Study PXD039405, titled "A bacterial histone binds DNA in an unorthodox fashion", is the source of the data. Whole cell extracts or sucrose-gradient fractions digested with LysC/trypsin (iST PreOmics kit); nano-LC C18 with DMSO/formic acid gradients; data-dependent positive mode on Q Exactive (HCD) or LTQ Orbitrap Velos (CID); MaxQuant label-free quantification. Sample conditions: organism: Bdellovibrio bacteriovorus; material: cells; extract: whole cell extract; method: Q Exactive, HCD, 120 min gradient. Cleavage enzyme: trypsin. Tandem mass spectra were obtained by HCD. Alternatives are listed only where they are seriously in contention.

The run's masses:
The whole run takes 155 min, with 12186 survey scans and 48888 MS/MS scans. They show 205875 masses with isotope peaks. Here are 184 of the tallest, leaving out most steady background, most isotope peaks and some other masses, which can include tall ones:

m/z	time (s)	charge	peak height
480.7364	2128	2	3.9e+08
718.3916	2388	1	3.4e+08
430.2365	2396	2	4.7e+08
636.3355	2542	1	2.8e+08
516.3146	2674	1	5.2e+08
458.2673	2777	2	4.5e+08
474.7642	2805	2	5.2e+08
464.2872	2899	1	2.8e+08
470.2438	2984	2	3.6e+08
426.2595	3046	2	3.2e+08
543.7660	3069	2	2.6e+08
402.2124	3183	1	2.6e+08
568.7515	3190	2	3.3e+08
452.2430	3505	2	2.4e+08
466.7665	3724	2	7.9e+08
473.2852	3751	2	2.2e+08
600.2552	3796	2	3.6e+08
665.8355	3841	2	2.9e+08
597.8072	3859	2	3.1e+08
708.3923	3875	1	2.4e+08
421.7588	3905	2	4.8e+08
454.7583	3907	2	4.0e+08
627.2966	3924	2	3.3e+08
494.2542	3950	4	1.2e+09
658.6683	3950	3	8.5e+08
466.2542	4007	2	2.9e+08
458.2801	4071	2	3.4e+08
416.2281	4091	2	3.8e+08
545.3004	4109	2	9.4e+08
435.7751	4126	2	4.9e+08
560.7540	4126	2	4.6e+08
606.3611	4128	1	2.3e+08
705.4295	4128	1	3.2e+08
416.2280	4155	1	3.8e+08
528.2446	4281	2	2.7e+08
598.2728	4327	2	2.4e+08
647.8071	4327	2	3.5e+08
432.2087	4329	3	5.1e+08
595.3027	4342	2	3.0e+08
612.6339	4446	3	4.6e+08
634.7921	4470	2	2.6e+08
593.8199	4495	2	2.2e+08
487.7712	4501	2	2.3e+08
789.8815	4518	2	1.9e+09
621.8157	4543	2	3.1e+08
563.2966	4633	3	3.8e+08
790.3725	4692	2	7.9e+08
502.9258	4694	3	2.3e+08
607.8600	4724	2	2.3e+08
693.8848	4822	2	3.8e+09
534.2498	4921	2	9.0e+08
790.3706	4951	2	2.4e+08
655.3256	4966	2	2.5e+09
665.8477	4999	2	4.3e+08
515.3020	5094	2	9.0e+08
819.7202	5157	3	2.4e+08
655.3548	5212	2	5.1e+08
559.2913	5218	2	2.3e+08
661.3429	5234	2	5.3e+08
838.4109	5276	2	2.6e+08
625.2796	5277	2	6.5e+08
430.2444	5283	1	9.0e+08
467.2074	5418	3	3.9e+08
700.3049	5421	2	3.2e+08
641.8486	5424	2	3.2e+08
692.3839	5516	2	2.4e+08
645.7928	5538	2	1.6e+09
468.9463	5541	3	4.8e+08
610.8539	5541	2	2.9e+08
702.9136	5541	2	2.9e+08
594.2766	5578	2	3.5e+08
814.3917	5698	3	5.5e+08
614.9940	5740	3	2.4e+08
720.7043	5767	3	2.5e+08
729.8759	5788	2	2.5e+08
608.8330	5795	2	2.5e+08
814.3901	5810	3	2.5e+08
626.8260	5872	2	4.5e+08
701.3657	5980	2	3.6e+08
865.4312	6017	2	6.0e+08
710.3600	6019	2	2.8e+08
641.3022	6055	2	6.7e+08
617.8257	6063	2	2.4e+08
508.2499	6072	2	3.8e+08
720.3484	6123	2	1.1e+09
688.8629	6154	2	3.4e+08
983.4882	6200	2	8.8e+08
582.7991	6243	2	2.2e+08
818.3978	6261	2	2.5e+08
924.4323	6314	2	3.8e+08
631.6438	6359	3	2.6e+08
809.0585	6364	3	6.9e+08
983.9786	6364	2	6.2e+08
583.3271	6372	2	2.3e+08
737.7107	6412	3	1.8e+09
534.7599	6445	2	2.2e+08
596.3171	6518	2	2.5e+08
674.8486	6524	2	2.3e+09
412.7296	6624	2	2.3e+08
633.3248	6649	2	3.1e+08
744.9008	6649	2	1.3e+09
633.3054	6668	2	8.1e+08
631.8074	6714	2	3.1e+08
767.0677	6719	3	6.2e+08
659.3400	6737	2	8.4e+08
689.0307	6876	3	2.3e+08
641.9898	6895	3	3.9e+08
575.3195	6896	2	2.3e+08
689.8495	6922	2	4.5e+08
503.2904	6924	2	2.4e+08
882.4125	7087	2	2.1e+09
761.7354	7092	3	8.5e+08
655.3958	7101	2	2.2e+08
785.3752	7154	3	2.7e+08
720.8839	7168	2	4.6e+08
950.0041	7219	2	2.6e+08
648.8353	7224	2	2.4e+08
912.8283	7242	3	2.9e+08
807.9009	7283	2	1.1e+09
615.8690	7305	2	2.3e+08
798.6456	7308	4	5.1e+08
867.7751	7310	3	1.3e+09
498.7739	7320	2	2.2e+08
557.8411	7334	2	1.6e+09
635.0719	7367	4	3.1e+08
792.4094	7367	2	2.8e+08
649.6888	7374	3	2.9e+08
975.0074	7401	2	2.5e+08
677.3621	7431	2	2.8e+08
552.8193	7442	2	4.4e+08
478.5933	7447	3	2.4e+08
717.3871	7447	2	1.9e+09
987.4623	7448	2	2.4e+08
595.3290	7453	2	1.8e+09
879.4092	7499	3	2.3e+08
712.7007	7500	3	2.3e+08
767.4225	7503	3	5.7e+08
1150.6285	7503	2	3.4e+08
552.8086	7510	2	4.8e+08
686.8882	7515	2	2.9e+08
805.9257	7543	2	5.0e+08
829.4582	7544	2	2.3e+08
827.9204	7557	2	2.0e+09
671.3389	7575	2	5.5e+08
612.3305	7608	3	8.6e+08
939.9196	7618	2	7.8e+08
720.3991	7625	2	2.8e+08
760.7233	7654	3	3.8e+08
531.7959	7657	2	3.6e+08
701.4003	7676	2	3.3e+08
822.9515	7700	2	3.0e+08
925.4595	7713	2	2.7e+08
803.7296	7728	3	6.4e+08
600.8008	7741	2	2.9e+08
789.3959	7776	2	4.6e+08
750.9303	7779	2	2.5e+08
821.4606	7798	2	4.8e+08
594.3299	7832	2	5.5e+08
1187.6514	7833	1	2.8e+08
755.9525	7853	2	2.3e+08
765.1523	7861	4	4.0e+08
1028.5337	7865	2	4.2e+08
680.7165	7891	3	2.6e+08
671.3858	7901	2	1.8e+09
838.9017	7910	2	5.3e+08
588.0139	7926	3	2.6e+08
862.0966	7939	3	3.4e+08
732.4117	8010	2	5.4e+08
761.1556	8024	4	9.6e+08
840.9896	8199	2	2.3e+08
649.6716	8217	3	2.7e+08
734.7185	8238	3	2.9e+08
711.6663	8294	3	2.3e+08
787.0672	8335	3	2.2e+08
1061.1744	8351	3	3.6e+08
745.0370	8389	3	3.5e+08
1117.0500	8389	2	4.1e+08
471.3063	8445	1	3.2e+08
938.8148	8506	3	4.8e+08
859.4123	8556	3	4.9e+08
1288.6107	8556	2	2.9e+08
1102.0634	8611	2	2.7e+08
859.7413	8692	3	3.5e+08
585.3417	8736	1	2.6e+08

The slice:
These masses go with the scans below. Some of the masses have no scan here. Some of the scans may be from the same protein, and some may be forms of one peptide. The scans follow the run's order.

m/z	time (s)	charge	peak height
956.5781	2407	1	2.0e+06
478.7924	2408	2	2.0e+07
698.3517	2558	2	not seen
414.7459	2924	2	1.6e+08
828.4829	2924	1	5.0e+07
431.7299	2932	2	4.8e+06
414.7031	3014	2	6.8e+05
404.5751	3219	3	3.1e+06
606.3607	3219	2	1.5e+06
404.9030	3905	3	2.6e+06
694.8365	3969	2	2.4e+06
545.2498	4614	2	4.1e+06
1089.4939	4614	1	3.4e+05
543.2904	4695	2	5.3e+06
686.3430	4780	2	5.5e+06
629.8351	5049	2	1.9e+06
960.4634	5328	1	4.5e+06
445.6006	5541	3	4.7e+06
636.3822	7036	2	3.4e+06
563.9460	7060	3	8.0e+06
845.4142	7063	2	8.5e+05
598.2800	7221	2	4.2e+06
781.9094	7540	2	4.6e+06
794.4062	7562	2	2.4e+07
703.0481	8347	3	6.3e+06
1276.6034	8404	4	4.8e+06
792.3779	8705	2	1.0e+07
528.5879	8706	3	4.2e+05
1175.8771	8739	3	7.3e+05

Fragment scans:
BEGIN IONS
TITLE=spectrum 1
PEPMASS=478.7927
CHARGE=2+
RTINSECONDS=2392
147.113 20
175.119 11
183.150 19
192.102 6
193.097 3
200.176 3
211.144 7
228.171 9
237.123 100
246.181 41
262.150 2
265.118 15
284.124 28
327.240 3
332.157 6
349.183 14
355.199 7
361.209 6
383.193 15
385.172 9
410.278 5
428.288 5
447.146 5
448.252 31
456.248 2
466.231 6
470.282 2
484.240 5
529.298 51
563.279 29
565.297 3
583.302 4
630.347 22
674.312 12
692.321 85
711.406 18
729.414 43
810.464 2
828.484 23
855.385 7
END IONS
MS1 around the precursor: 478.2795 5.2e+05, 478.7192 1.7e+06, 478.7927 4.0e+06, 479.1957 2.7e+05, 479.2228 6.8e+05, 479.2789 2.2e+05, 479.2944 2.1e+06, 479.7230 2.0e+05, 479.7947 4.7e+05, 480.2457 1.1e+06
Ranked matches: {"KVVTPADVK": "very strong"}
Protein: Copper-containing nitrite reductase (Bd2608, Q6MK08)
Assignments:
ion	m/z
y1+	147.113
a2+	200.176
b2-NH3+	211.144
b2+	228.171
y2+	246.181
internal PAD	284.124
b3+	327.240
y3+	361.209
internal PADV	383.193
internal TPAD	385.172
b4-H2O+	410.278
b4+	428.288
prec-NH3++	470.282
y5+	529.298
y6+	630.347
b7+	711.406
y7+	729.414
y8+	828.484

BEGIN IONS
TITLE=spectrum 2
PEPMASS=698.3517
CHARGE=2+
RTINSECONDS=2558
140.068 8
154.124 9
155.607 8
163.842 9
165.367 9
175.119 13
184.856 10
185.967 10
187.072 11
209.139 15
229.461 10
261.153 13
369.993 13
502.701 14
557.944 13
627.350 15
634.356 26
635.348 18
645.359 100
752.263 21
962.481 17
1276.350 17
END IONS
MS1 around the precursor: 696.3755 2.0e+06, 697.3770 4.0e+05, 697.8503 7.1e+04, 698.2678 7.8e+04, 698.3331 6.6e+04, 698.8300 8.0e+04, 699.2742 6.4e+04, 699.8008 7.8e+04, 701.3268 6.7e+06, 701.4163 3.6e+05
Ranked matches: not identified

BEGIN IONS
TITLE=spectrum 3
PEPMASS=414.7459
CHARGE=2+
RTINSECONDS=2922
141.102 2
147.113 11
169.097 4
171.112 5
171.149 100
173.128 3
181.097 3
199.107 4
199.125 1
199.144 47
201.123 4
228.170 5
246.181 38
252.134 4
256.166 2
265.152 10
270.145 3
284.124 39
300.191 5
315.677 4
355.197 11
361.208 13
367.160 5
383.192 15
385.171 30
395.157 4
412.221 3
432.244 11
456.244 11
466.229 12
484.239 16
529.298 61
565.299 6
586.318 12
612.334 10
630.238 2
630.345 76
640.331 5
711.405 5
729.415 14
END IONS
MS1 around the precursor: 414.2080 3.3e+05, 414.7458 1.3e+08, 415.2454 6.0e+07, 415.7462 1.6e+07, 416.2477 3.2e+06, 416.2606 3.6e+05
Relative to scan 1, the neutral mass is about 128.09 Da lighter. The peaks in common include scan 1's y1+, y2+, y3+, y5+, y6+ and y7+. Moved by the same mass: that scan's b3+ to 199.144 (b2+ here), b4+ to 300.191 (b3+ here).
Ranked matches: {"VVTPADVK": "very strong"}
Protein: Copper-containing nitrite reductase (Bd2608, Q6MK08)
Assignments:
ion	m/z
internal PA-CO	141.102
y1+	147.113
internal PA	169.097
internal TP-CO	171.112
a2+	171.149
internal VT-CO	173.128
internal TP-H2O	181.097
internal TP	199.107
b2+	199.144
internal VT	201.123
y2-H2O+	228.170
y2+	246.181
internal TPA-H2O	252.134
y5++	265.152
internal TPA	270.145
internal PAD	284.124
b3+	300.191
y6++	315.677
y3+	361.208
internal PADV	383.192
internal TPAD	385.171
y4+	432.244
y5+	529.298
b6-H2O+	565.299
y6-H2O+	612.334
y6+	630.345
y7-H2O+	711.405
y7+	729.415

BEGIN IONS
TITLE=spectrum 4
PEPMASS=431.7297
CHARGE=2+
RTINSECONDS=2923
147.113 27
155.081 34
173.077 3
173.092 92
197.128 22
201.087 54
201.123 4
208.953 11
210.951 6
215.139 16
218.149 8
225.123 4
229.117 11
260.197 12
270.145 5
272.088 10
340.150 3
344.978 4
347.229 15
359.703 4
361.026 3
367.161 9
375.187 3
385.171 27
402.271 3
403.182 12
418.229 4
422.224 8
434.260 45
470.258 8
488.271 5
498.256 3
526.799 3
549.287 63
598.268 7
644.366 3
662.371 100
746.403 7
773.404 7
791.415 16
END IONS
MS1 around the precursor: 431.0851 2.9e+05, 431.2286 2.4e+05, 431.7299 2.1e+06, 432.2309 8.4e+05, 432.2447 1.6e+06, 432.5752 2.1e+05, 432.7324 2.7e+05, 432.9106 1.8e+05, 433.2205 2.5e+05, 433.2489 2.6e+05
Ranked matches: {"AEIDSSIK": "very strong"}
Protein: Protein-arginine deiminase C-terminal domain-containing protein (Bd1936, Q6MLS0)
Assignments:
ion	m/z
y1+	147.113
a2+	173.092
b2+	201.087
internal SI	201.123
internal ID	229.117
y2+	260.197
y3+	347.229
internal IDSS	403.182
y4+	434.260
y5+	549.287
y6-H2O+	644.366
y6+	662.371
y7-H2O+	773.404
y7+	791.415

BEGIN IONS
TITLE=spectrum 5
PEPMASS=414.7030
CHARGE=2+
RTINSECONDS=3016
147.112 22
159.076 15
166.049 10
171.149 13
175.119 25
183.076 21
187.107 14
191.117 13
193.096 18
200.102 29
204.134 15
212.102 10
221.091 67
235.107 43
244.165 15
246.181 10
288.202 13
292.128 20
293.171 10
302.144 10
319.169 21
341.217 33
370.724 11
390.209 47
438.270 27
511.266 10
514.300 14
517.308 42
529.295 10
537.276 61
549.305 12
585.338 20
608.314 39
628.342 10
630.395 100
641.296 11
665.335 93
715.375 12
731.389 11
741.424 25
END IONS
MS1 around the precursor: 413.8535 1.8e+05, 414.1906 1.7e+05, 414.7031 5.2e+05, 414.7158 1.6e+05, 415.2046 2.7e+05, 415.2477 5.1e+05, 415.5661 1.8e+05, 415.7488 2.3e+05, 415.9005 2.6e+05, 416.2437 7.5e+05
Ranked matches: {"YGAFASGR": "very strong"}
Protein: Uncharacterized protein (Bd0827, Q6MPM1)
Assignments:
ion	m/z
internal AS	159.076
y1+	175.119
a2+	193.096
b2+	221.091
b3+	292.128
y3-NH3+	302.144
y3+	319.169
y4+	390.209
y5+	537.276
y6+	608.314
y7+	665.335

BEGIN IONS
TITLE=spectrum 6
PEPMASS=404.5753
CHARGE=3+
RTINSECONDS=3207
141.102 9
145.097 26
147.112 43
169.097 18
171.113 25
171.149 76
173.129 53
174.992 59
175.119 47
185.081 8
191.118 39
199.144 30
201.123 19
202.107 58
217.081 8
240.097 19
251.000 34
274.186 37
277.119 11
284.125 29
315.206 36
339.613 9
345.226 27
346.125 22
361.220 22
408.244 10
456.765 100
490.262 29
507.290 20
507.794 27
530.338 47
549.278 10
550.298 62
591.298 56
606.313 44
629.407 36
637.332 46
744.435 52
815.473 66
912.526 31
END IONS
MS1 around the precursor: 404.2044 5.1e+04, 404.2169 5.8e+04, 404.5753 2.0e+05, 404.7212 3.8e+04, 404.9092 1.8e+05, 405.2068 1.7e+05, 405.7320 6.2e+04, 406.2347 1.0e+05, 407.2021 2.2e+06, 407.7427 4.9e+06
Relative to scan 3, this peptide measures about 383.23 Da heavier. Recurring here: scan 3's b2+. Shifted by that mass: scan 3's y1+ to 530.338 (y4+ here), y2+ to 629.407 (y5+ here), y3+ to 744.435 (y6+ here), y4+ to 815.473 (y7+ here), y5+ to 912.526 (y8+ here).
Ranked matches: {"VVTPADVK[+57.0215]AVR": "strong"}
Protein: Copper-containing nitrite reductase (Bd2608, Q6MK08)
Assignments:
ion	m/z
internal PA-CO	141.102
internal PA	169.097
internal AV	171.113
a2+	171.149
internal VT-CO	173.129
y1+	175.119
b2+	199.144
internal VT	201.123
y2+	274.186
internal PAD	284.125
y5++	315.206
y3+	345.226
y7++	408.244
y8++	456.765
y9++	507.290
y4+	530.338
y5+	629.407
y6+	744.435
y7+	815.473
y8+	912.526

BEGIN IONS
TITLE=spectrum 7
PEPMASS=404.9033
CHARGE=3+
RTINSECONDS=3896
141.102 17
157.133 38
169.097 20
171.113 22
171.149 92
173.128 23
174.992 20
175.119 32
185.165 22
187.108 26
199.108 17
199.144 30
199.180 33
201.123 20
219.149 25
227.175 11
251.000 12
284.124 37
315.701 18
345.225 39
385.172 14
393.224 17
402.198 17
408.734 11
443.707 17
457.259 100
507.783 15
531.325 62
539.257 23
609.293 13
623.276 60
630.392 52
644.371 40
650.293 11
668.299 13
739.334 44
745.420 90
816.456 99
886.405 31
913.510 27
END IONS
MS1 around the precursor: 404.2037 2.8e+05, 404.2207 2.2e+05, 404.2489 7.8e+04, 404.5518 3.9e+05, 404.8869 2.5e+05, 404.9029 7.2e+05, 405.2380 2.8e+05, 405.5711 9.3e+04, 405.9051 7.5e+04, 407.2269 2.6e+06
Relative to scan 6, the neutral mass is about 0.98 Da heavier. Shared peaks include scan 6's b2+, y1+ and y3+. Moved by the same mass, divided by the ion's charge: scan 6's y4+ to 531.325, y5+ to 630.392, y5++ to 315.701, y6+ to 745.420, y7+ to 816.456.
Ranked matches: {"VVTPADVK[+58.0055]AVR": "moderate"}
Protein: Copper-containing nitrite reductase (Bd2608, Q6MK08), if the peptide is right
Assignments:
ion	m/z
internal PA-CO	141.102
internal PA	169.097
internal AV	171.113
a2+	171.149
internal VT-CO	173.128
y1+	175.119
internal TP	199.108
b2+	199.144
internal VT	201.123
internal PAD	284.124
y5++	315.701
y3+	345.225
internal TPAD	385.172
y7++	408.734
y8++	457.259
y9++	507.783
y4+	531.325
y5+	630.392
y6+	745.420
y7+	816.456
y8+	913.510

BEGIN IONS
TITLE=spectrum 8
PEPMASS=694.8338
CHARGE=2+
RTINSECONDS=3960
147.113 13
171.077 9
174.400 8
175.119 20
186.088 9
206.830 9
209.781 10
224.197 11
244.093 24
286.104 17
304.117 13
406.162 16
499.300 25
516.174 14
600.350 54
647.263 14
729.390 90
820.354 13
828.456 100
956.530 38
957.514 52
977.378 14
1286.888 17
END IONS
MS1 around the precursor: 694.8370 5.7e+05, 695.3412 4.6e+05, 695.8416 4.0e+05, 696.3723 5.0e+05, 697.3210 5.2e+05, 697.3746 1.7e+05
Ranked matches: {"TSDEGAVETPLNR": "very strong"}
Protein: ABC transporter substrate-binding protein (Bd1982, Q6MLM5)
Assignments:
ion	m/z
b2-H2O+	171.077
y1+	175.119
b3-H2O+	286.104
b3+	304.117
y4+	499.300
y5+	600.350
y6+	729.390
y7+	828.456
y9+	956.530

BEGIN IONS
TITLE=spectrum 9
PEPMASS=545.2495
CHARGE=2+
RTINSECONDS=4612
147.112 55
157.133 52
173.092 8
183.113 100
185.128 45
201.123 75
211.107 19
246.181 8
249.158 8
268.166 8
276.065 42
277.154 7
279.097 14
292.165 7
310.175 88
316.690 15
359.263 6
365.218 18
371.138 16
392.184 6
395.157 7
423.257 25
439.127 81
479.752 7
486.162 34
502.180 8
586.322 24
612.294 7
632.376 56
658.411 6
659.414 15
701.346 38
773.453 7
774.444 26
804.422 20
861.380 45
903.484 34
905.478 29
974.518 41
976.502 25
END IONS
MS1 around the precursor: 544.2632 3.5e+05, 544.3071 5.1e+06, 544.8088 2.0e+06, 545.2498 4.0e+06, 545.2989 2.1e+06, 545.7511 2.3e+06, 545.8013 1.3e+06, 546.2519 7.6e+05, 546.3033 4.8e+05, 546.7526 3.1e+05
Ranked matches: {"EVC[+57.0215]DYIYK": "very strong"}
Protein: Uncharacterized protein (Bd0827, Q6MPM1)
Assignments:
ion	m/z
y1+	147.112
a2+	201.123
b2-H2O+	211.107
y2-H2O+	292.165
y2+	310.175
b3-H2O+	371.138
internal DYI	392.184
y3+	423.257
internal C[+57.0215]DY	439.127
b4-H2O+	486.162
y4+	586.322
y5+	701.346
y6+	861.380

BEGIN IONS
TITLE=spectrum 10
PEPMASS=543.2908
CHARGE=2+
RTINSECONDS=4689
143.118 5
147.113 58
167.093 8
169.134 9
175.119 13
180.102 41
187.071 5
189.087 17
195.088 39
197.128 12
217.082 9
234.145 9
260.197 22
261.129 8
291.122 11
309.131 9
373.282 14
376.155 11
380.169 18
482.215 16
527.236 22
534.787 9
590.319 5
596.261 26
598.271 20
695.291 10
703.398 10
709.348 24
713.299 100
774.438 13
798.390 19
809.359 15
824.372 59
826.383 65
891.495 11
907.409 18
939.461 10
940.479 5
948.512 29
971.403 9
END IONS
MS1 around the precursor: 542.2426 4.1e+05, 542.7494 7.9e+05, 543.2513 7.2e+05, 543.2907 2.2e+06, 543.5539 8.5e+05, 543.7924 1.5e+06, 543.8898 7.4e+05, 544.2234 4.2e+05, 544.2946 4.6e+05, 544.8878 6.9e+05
Ranked matches: {"HGNAFADLIK": "very strong"}
Protein: Protein-arginine deiminase C-terminal domain-containing protein (Bd1936, Q6MLS0)
Assignments:
ion	m/z
y1+	147.113
a2+	167.093
internal AD	187.071
b2+	195.088
y2+	260.197
b3-H2O+	291.122
b3+	309.131
y3+	373.282
b4+	380.169
b5+	527.236
b6+	598.271
b7-H2O+	695.291
b7+	713.299
a8+	798.390
b8-NH3+	809.359
b8+	826.383
y8+	891.495
b9+	939.461
y9+	948.512
Probably co-isolated: LM[+15.9949]DLNC[+57.0215]FR (2+, m/z 542.75): y1+ 175.119, b2+ 261.129, b3+ 376.155, y3+ 482.215, y4+ 596.261, y5+ 709.348, y6+ 824.372, y7+ 971.403

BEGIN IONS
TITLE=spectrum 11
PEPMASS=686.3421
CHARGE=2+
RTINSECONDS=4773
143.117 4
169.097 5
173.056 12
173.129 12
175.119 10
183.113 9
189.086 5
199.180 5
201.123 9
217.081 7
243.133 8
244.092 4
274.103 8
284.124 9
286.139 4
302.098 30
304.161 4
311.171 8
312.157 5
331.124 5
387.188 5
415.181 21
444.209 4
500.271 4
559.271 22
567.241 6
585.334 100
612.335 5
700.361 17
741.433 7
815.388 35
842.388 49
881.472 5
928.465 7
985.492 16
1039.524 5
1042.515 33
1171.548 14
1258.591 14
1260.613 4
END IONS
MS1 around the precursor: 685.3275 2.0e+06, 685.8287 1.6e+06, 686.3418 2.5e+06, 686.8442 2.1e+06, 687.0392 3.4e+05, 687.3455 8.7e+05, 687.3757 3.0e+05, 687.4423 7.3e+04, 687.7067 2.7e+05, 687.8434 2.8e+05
Ranked matches: {"ISEGGIDDPALER": "very strong"}
Protein: Protein-arginine deiminase C-terminal domain-containing protein (Bd1936, Q6MLS0)
Assignments:
ion	m/z
internal PA	169.097
a2+	173.129
y1+	175.119
b2-H2O+	183.113
internal SE-CO	189.086
b2+	201.123
internal SE	217.081
internal LE	243.133
internal EGG	244.092
internal SEG	274.103
internal DPA	284.124
internal GID	286.139
y2+	304.161
b3-H2O+	312.157
internal SEGG	331.124
b4+	387.188
b5+	444.209
y5+	585.334
y6+	700.361
y7+	815.388
y8+	928.465
y9+	985.492
y10+	1042.515
y11+	1171.548
y12+	1258.591

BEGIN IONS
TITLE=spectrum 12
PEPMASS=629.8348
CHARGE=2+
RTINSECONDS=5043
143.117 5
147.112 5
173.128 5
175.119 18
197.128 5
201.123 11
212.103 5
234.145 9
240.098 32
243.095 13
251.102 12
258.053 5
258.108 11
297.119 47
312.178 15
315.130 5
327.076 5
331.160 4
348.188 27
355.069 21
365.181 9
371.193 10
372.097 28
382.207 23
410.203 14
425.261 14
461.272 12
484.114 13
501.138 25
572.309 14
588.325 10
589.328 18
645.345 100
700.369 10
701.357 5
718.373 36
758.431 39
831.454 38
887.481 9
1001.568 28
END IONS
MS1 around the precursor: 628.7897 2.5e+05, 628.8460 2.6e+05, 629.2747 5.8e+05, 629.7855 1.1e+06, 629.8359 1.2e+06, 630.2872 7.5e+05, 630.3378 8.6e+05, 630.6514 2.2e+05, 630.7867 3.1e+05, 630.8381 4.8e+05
Ranked matches: {"EQGLLEQINSK": "very strong"}
Protein: ABC transporter substrate-binding protein (Bd1982, Q6MLM5)
Assignments:
ion	m/z
y1+	147.112
y2+	234.145
b2-H2O+	240.098
b2+	258.108
b3-H2O+	297.119
b3+	315.130
y3-NH3+	331.160
y3+	348.188
internal LEQ	371.193
b4-H2O+	410.203
y4+	461.272
y5-NH3+	572.309
y5+	589.328
y6-H2O+	700.369
y6+	718.373
y7+	831.454
y9+	1001.568

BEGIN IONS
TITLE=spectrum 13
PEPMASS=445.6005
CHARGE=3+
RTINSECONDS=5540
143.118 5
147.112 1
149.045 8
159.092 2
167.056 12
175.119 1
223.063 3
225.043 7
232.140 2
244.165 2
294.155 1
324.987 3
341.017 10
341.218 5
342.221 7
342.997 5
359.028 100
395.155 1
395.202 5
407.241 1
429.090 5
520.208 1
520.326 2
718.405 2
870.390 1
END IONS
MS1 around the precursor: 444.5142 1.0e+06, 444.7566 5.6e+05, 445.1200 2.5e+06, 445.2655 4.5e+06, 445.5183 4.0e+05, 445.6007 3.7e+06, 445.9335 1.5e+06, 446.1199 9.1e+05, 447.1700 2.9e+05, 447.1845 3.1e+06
Ranked matches: unidentified

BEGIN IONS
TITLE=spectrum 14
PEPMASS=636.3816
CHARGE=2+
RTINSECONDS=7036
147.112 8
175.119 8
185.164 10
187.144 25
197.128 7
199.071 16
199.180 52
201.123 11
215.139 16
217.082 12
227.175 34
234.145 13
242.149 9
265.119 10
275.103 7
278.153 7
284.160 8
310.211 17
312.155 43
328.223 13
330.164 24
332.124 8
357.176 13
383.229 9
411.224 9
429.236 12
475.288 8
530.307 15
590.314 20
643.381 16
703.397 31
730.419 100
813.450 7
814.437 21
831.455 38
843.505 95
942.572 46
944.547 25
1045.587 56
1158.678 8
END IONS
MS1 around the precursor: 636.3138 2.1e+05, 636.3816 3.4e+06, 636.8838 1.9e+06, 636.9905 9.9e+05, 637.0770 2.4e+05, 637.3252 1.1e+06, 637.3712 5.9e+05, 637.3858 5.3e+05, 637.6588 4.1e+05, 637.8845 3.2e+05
Ranked matches: {"ILTLQLDQLSK": "very strong"}
Protein: ABC transporter substrate-binding protein (Bd1982, Q6MLM5)
Assignments:
ion	m/z
y1+	147.112
a2+	199.180
b2+	227.175
y2+	234.145
b3-H2O+	310.211
b3+	328.223
internal QLD	357.176
y4+	475.288
y5+	590.314
y6+	703.397
y7-H2O+	813.450
y7-NH3+	814.437
y7+	831.455
y8+	944.547
y9+	1045.587
y10+	1158.678
Probably co-isolated: ESIVISLQNLR (2+, m/z 636.37): y1+ 175.119, b2+ 217.082, b3+ 330.164, b4+ 429.236, y4+ 530.307, y6+ 730.419, y7+ 843.505, y8+ 942.572

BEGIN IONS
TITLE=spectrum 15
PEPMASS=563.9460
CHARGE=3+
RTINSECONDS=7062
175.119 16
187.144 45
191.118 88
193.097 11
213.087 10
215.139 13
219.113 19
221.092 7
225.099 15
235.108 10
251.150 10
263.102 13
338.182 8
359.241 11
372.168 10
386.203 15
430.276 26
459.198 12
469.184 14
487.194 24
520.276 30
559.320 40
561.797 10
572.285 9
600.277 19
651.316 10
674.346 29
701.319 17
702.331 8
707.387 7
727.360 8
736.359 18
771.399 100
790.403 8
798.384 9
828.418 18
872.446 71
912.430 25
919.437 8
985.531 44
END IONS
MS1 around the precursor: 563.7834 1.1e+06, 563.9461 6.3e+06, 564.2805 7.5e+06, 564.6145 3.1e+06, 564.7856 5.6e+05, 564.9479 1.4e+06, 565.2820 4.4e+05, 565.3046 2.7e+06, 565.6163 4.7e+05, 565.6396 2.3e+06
Ranked matches: {"AFDFSHLTPDEALAR": "very strong"}
Protein: Protein-arginine deiminase C-terminal domain-containing protein (Bd1936, Q6MLS0)
Assignments:
ion	m/z
y1+	175.119
internal LT-CO	187.144
a2+	191.118
internal PD	213.087
internal LT	215.139
b2+	219.113
internal SH	225.099
internal FS	235.108
internal HL	251.150
internal FD	263.102
internal SHL	338.182
y3+	359.241
internal FSH	372.168
y7++	386.203
y4+	430.276
internal DFSH	487.194
y5+	559.320
y10++	561.797
y6+	674.346
y13-H2O++	727.360
y13++	736.359
y7+	771.399
y8+	872.446
b8+	919.437
y9+	985.531

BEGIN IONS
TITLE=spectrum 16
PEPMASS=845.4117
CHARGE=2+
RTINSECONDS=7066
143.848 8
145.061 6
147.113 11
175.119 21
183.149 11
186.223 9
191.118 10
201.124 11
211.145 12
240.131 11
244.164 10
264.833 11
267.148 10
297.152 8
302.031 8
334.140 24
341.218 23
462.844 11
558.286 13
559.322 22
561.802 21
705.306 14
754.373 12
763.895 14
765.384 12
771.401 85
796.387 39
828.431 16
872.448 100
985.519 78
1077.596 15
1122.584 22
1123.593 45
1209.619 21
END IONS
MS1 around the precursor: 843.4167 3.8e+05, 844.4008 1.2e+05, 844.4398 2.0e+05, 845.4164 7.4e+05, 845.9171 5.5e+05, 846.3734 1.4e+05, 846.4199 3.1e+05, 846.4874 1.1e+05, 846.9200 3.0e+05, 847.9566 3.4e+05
The same neutral mass as scan 15, in a different charge state and at about the same time. The peaks in common include scan 15's y1+, y5+, y7+, y8+, y9+ and y10++.
Ranked matches: {"AFDFSHLTPDEALAR": "very strong"}
Protein: Protein-arginine deiminase C-terminal domain-containing protein (Bd1936, Q6MLS0)
Assignments:
ion	m/z
y1+	175.119
a2+	191.118
b3+	334.140
y5+	559.322
y10++	561.802
b6+	705.306
y7-NH3+	754.373
y7+	771.401
y8+	872.448
y9+	985.519
y10+	1122.584
y11+	1209.619

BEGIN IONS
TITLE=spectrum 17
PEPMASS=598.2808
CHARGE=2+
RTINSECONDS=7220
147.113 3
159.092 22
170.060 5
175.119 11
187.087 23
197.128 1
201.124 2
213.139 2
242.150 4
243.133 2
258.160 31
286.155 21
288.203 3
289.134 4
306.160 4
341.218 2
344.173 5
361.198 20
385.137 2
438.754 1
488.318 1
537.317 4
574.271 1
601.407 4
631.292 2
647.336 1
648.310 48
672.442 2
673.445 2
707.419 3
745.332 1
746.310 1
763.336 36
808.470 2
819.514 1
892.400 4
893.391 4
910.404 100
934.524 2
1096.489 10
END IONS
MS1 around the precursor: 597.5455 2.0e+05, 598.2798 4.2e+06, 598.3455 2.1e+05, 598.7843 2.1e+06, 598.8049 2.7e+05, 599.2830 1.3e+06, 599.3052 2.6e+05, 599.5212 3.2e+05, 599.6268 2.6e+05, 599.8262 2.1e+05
Ranked matches: {"VWFDGTEWR": "very strong"}
Protein: Uncharacterized protein (Bd0827, Q6MPM1)
Assignments:
ion	m/z
imm W	159.092
y1+	175.119
a2+	258.160
b2+	286.155
y2-NH3+	344.173
y2+	361.198
y5+	648.310
y6-H2O+	745.332
y6-NH3+	746.310
y6+	763.336
y7-H2O+	892.400
y7+	910.404
y8+	1096.489

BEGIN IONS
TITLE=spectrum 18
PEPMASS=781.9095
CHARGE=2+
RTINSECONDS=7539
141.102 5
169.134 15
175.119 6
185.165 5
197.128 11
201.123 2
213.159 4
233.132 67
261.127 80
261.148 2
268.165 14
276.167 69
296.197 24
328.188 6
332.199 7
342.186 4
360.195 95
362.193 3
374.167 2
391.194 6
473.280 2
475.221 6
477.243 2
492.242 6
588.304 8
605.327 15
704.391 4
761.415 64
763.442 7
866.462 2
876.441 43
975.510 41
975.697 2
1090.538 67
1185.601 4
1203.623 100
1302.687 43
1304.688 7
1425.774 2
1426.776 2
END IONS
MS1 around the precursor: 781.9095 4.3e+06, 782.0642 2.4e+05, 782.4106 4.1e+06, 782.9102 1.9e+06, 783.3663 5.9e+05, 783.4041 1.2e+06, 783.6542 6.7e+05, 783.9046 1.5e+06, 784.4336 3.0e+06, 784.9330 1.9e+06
Ranked matches: {"M[+15.9949]LVLDVDGVLTDTR": "very strong"}
Protein: Uncharacterized protein (Bd0827, Q6MPM1)
Assignments:
ion	m/z
y1+	175.119
internal LV-CO	185.165
b2-CH4SO+	197.128
internal LV	213.159
a2+	233.132
b2+	261.127
y2+	276.167
b3-CH4SO+	296.197
internal VLD	328.188
a3+	332.199
b3-H2O+	342.186
b3+	360.195
y3-NH3+	374.167
y3+	391.194
b4+	473.280
y4+	492.242
b5+	588.304
y5+	605.327
y6+	704.391
y7+	761.415
y8+	876.441
y9+	975.510
y10+	1090.538
y11-H2O+	1185.601
y11+	1203.623
y12+	1302.687

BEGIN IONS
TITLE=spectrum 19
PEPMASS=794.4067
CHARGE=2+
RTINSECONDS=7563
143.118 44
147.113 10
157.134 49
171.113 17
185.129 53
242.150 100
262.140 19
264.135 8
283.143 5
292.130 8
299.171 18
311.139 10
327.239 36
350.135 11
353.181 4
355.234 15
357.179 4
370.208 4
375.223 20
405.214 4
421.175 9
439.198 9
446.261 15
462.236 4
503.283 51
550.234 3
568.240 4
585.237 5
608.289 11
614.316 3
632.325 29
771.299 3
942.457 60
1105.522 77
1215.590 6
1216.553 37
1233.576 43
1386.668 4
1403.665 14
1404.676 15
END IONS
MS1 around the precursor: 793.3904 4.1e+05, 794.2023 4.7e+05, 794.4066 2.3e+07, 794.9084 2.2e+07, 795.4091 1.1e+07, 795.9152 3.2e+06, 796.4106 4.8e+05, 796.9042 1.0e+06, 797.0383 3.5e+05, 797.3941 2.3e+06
Ranked matches: {"ALGIQYFYEGALDK": "very strong"}
Protein: Uncharacterized protein (Bd0827, Q6MPM1)
Assignments:
ion	m/z
internal LG-CO	143.118
y1+	147.113
a2+	157.134
internal LG	171.113
b2+	185.129
b3+	242.150
y2+	262.140
internal QY-CO	264.135
internal YF-CO	283.143
internal QY	292.130
internal GIQ	299.171
internal YF	311.139
a4+	327.239
internal YEG	350.135
b4+	355.234
internal GALD	357.179
y3+	375.223
internal IQY	405.214
internal YEGA	421.175
internal QYF	439.198
y4+	446.261
internal GIQY	462.236
y5+	503.283
y10-H2O++	608.289
y6-H2O+	614.316
y6+	632.325
y8+	942.457
y9+	1105.522
y10-NH3+	1216.553
y10+	1233.576
y12-NH3+	1386.668

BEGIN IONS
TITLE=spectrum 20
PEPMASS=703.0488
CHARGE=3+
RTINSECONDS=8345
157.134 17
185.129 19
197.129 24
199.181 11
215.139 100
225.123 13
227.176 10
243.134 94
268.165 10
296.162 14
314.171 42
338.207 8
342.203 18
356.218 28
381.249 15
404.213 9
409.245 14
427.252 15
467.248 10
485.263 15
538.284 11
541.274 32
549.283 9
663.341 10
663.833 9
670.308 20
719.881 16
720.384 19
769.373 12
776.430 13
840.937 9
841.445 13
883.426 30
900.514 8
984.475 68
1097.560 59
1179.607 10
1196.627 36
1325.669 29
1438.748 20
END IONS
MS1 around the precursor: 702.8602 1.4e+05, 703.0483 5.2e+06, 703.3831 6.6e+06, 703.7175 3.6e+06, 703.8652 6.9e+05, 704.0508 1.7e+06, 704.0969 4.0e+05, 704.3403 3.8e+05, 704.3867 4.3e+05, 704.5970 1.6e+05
Ranked matches: {"ELALEILEVLTNVEHQEK": "very strong"}
Protein: ABC transporter substrate-binding protein (Bd1982, Q6MLM5)
Assignments:
ion	m/z
internal LA-CO	157.134
internal LA	185.129
internal IL-CO	199.181
a2+	215.139
b2-H2O+	225.123
internal IL	227.176
b2+	243.134
b3-H2O+	296.162
b3+	314.171
internal LEI-H2O	338.207
internal LEV	342.203
internal LEI	356.218
y3+	404.213
b4-H2O+	409.245
b4+	427.252
internal EILE	485.263
b5-H2O+	538.284
y4+	541.274
y9++	549.283
y11++	663.341
y5+	670.308
y12++	719.881
y12++ iso1	720.384
y13++	776.430
y14++	840.937
y14++ iso1	841.445
y7+	883.426
y8+	984.475
y9+	1097.560
y10-NH3+	1179.607
y10+	1196.627
y11+	1325.669
y12+	1438.748

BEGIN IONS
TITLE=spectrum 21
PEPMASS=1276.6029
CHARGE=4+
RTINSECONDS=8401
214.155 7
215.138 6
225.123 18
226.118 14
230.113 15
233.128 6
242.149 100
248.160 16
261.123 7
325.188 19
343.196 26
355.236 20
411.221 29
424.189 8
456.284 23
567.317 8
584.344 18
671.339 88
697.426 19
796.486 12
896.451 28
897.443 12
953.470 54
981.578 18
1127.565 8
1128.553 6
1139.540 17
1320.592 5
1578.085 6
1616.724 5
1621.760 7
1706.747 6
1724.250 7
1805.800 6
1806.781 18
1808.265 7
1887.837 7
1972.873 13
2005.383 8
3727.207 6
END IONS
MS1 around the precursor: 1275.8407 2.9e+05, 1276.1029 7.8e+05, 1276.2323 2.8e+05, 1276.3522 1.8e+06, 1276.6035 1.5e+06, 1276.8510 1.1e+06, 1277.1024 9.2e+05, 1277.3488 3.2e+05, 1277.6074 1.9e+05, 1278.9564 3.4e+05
Ranked matches: unidentified

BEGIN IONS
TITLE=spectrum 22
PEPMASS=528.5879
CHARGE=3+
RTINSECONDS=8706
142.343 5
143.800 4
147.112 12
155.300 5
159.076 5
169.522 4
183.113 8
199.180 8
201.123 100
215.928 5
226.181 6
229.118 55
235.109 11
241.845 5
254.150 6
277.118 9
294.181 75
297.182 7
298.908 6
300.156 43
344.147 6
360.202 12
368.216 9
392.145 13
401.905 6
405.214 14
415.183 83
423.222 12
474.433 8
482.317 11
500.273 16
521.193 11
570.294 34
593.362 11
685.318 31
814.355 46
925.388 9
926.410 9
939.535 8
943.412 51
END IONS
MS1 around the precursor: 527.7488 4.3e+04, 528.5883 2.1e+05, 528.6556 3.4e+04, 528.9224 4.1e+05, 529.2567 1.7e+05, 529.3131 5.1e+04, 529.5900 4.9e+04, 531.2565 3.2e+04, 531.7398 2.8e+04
Ranked matches: {"DLADLIEEDFEFK": "very strong"}
Protein: Protein-arginine deiminase C-terminal domain-containing protein (Bd1936, Q6MLS0)
Assignments:
ion	m/z
y1+	147.112
a2+	201.123
b2+	229.118
internal FE	277.118
y2+	294.181
b3+	300.156
internal EDF	392.145
y3-H2O+	405.214
b4+	415.183
y3+	423.222
y4+	570.294
y5+	685.318
y6+	814.355
y7-H2O+	925.388
y7+	943.412

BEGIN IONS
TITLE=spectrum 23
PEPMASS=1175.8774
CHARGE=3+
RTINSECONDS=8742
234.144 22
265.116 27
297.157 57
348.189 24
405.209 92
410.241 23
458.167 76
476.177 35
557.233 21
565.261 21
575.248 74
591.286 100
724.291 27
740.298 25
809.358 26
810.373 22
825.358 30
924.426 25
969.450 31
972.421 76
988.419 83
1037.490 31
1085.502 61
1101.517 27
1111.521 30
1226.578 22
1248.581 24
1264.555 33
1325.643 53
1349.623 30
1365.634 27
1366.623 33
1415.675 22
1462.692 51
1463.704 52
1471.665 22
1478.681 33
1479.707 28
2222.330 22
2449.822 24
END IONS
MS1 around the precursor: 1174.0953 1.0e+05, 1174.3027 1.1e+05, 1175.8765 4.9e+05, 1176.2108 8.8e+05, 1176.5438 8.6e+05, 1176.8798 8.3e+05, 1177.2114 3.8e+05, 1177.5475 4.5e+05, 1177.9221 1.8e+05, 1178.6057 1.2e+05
Ranked matches: {"EYNSVM[+15.9949]PAQILSDEDAANVLTYIYSMWGNSK": "strong"}
Protein: Copper-containing nitrite reductase (Bd2608, Q6MK08)
Assignments:
ion	m/z
y2+	234.144
a2+	265.116
internal PAQ	297.157
y3+	348.189
y4+	405.209
internal PAQI	410.241
b4-H2O+	476.177
b5-H2O+	575.248
y5+	591.286
b6+	740.298
y7+	809.358
y8+	972.421
y9+	1085.502
y10+	1248.581
b12+	1349.623
y12+	1462.692
y12+ iso1	1463.704

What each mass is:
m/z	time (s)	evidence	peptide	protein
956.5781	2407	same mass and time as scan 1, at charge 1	KVVTPADVK	Copper-containing nitrite reductase (Q6MK08)
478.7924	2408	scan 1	KVVTPADVK	Copper-containing nitrite reductase (Q6MK08)
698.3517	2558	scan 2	unassigned	-
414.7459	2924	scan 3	VVTPADVK	Copper-containing nitrite reductase (Q6MK08)
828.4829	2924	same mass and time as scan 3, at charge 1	VVTPADVK	Copper-containing nitrite reductase (Q6MK08)
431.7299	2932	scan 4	AEIDSSIK	Protein-arginine deiminase C-terminal domain-containing protein (Q6MLS0)
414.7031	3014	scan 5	YGAFASGR	Uncharacterized protein (Q6MPM1)
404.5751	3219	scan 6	VVTPADVK[+57.0215]AVR	Copper-containing nitrite reductase (Q6MK08)
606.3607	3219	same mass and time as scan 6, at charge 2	VVTPADVK[+57.0215]AVR	Copper-containing nitrite reductase (Q6MK08)
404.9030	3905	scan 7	VVTPADVK[+58.0055]AVR (uncertain)	Copper-containing nitrite reductase (Q6MK08), if the peptide is right
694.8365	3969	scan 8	TSDEGAVETPLNR	ABC transporter substrate-binding protein (Q6MLM5)
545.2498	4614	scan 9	EVC[+57.0215]DYIYK	Uncharacterized protein (Q6MPM1)
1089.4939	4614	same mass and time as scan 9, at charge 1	EVC[+57.0215]DYIYK	Uncharacterized protein (Q6MPM1)
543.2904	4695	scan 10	HGNAFADLIK	Protein-arginine deiminase C-terminal domain-containing protein (Q6MLS0)
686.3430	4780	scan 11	ISEGGIDDPALER	Protein-arginine deiminase C-terminal domain-containing protein (Q6MLS0)
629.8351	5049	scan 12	EQGLLEQINSK	ABC transporter substrate-binding protein (Q6MLM5)
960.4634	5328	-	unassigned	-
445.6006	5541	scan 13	unassigned	-
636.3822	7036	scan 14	ILTLQLDQLSK	ABC transporter substrate-binding protein (Q6MLM5)
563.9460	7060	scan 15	AFDFSHLTPDEALAR	Protein-arginine deiminase C-terminal domain-containing protein (Q6MLS0)
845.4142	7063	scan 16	AFDFSHLTPDEALAR	Protein-arginine deiminase C-terminal domain-containing protein (Q6MLS0)
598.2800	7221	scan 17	VWFDGTEWR	Uncharacterized protein (Q6MPM1)
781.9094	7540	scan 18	M[+15.9949]LVLDVDGVLTDTR	Uncharacterized protein (Q6MPM1)
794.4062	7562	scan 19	ALGIQYFYEGALDK	Uncharacterized protein (Q6MPM1)
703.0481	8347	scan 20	ELALEILEVLTNVEHQEK	ABC transporter substrate-binding protein (Q6MLM5)
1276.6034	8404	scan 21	unassigned	-
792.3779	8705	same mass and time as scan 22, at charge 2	DLADLIEEDFEFK	Protein-arginine deiminase C-terminal domain-containing protein (Q6MLS0)
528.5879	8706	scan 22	DLADLIEEDFEFK	Protein-arginine deiminase C-terminal domain-containing protein (Q6MLS0)
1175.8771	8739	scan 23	EYNSVM[+15.9949]PAQILSDEDAANVLTYIYSMWGNSK	Copper-containing nitrite reductase (Q6MK08)

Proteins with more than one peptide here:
- Scans 1, 3, 6 and 23: 4 peptides of Copper-containing nitrite reductase (Bd2608, Q6MK08). These scans cover residues 424-466 of its 471 residues. Scan 7 may belong here too.
- Scans 4, 10, 11, 15, 16 and 22: 5 peptides of Protein-arginine deiminase C-terminal domain-containing protein (Bd1936, Q6MLS0). These scans cover residues 152-161, 275-289, 362-374, 416-428 and 514-521 of its 559 residues.
- Scans 5, 9, 17, 18 and 19: 5 peptides of Uncharacterized protein (Bd0827, Q6MPM1). These scans cover residues 22-44, 82-95 and 161-176 of its 176 residues.
- Scans 8, 12, 14 and 20: 4 peptides of ABC transporter substrate-binding protein (Bd1982, Q6MLM5). These scans cover residues 168-178, 180-203 and 231-248 of its 306 residues.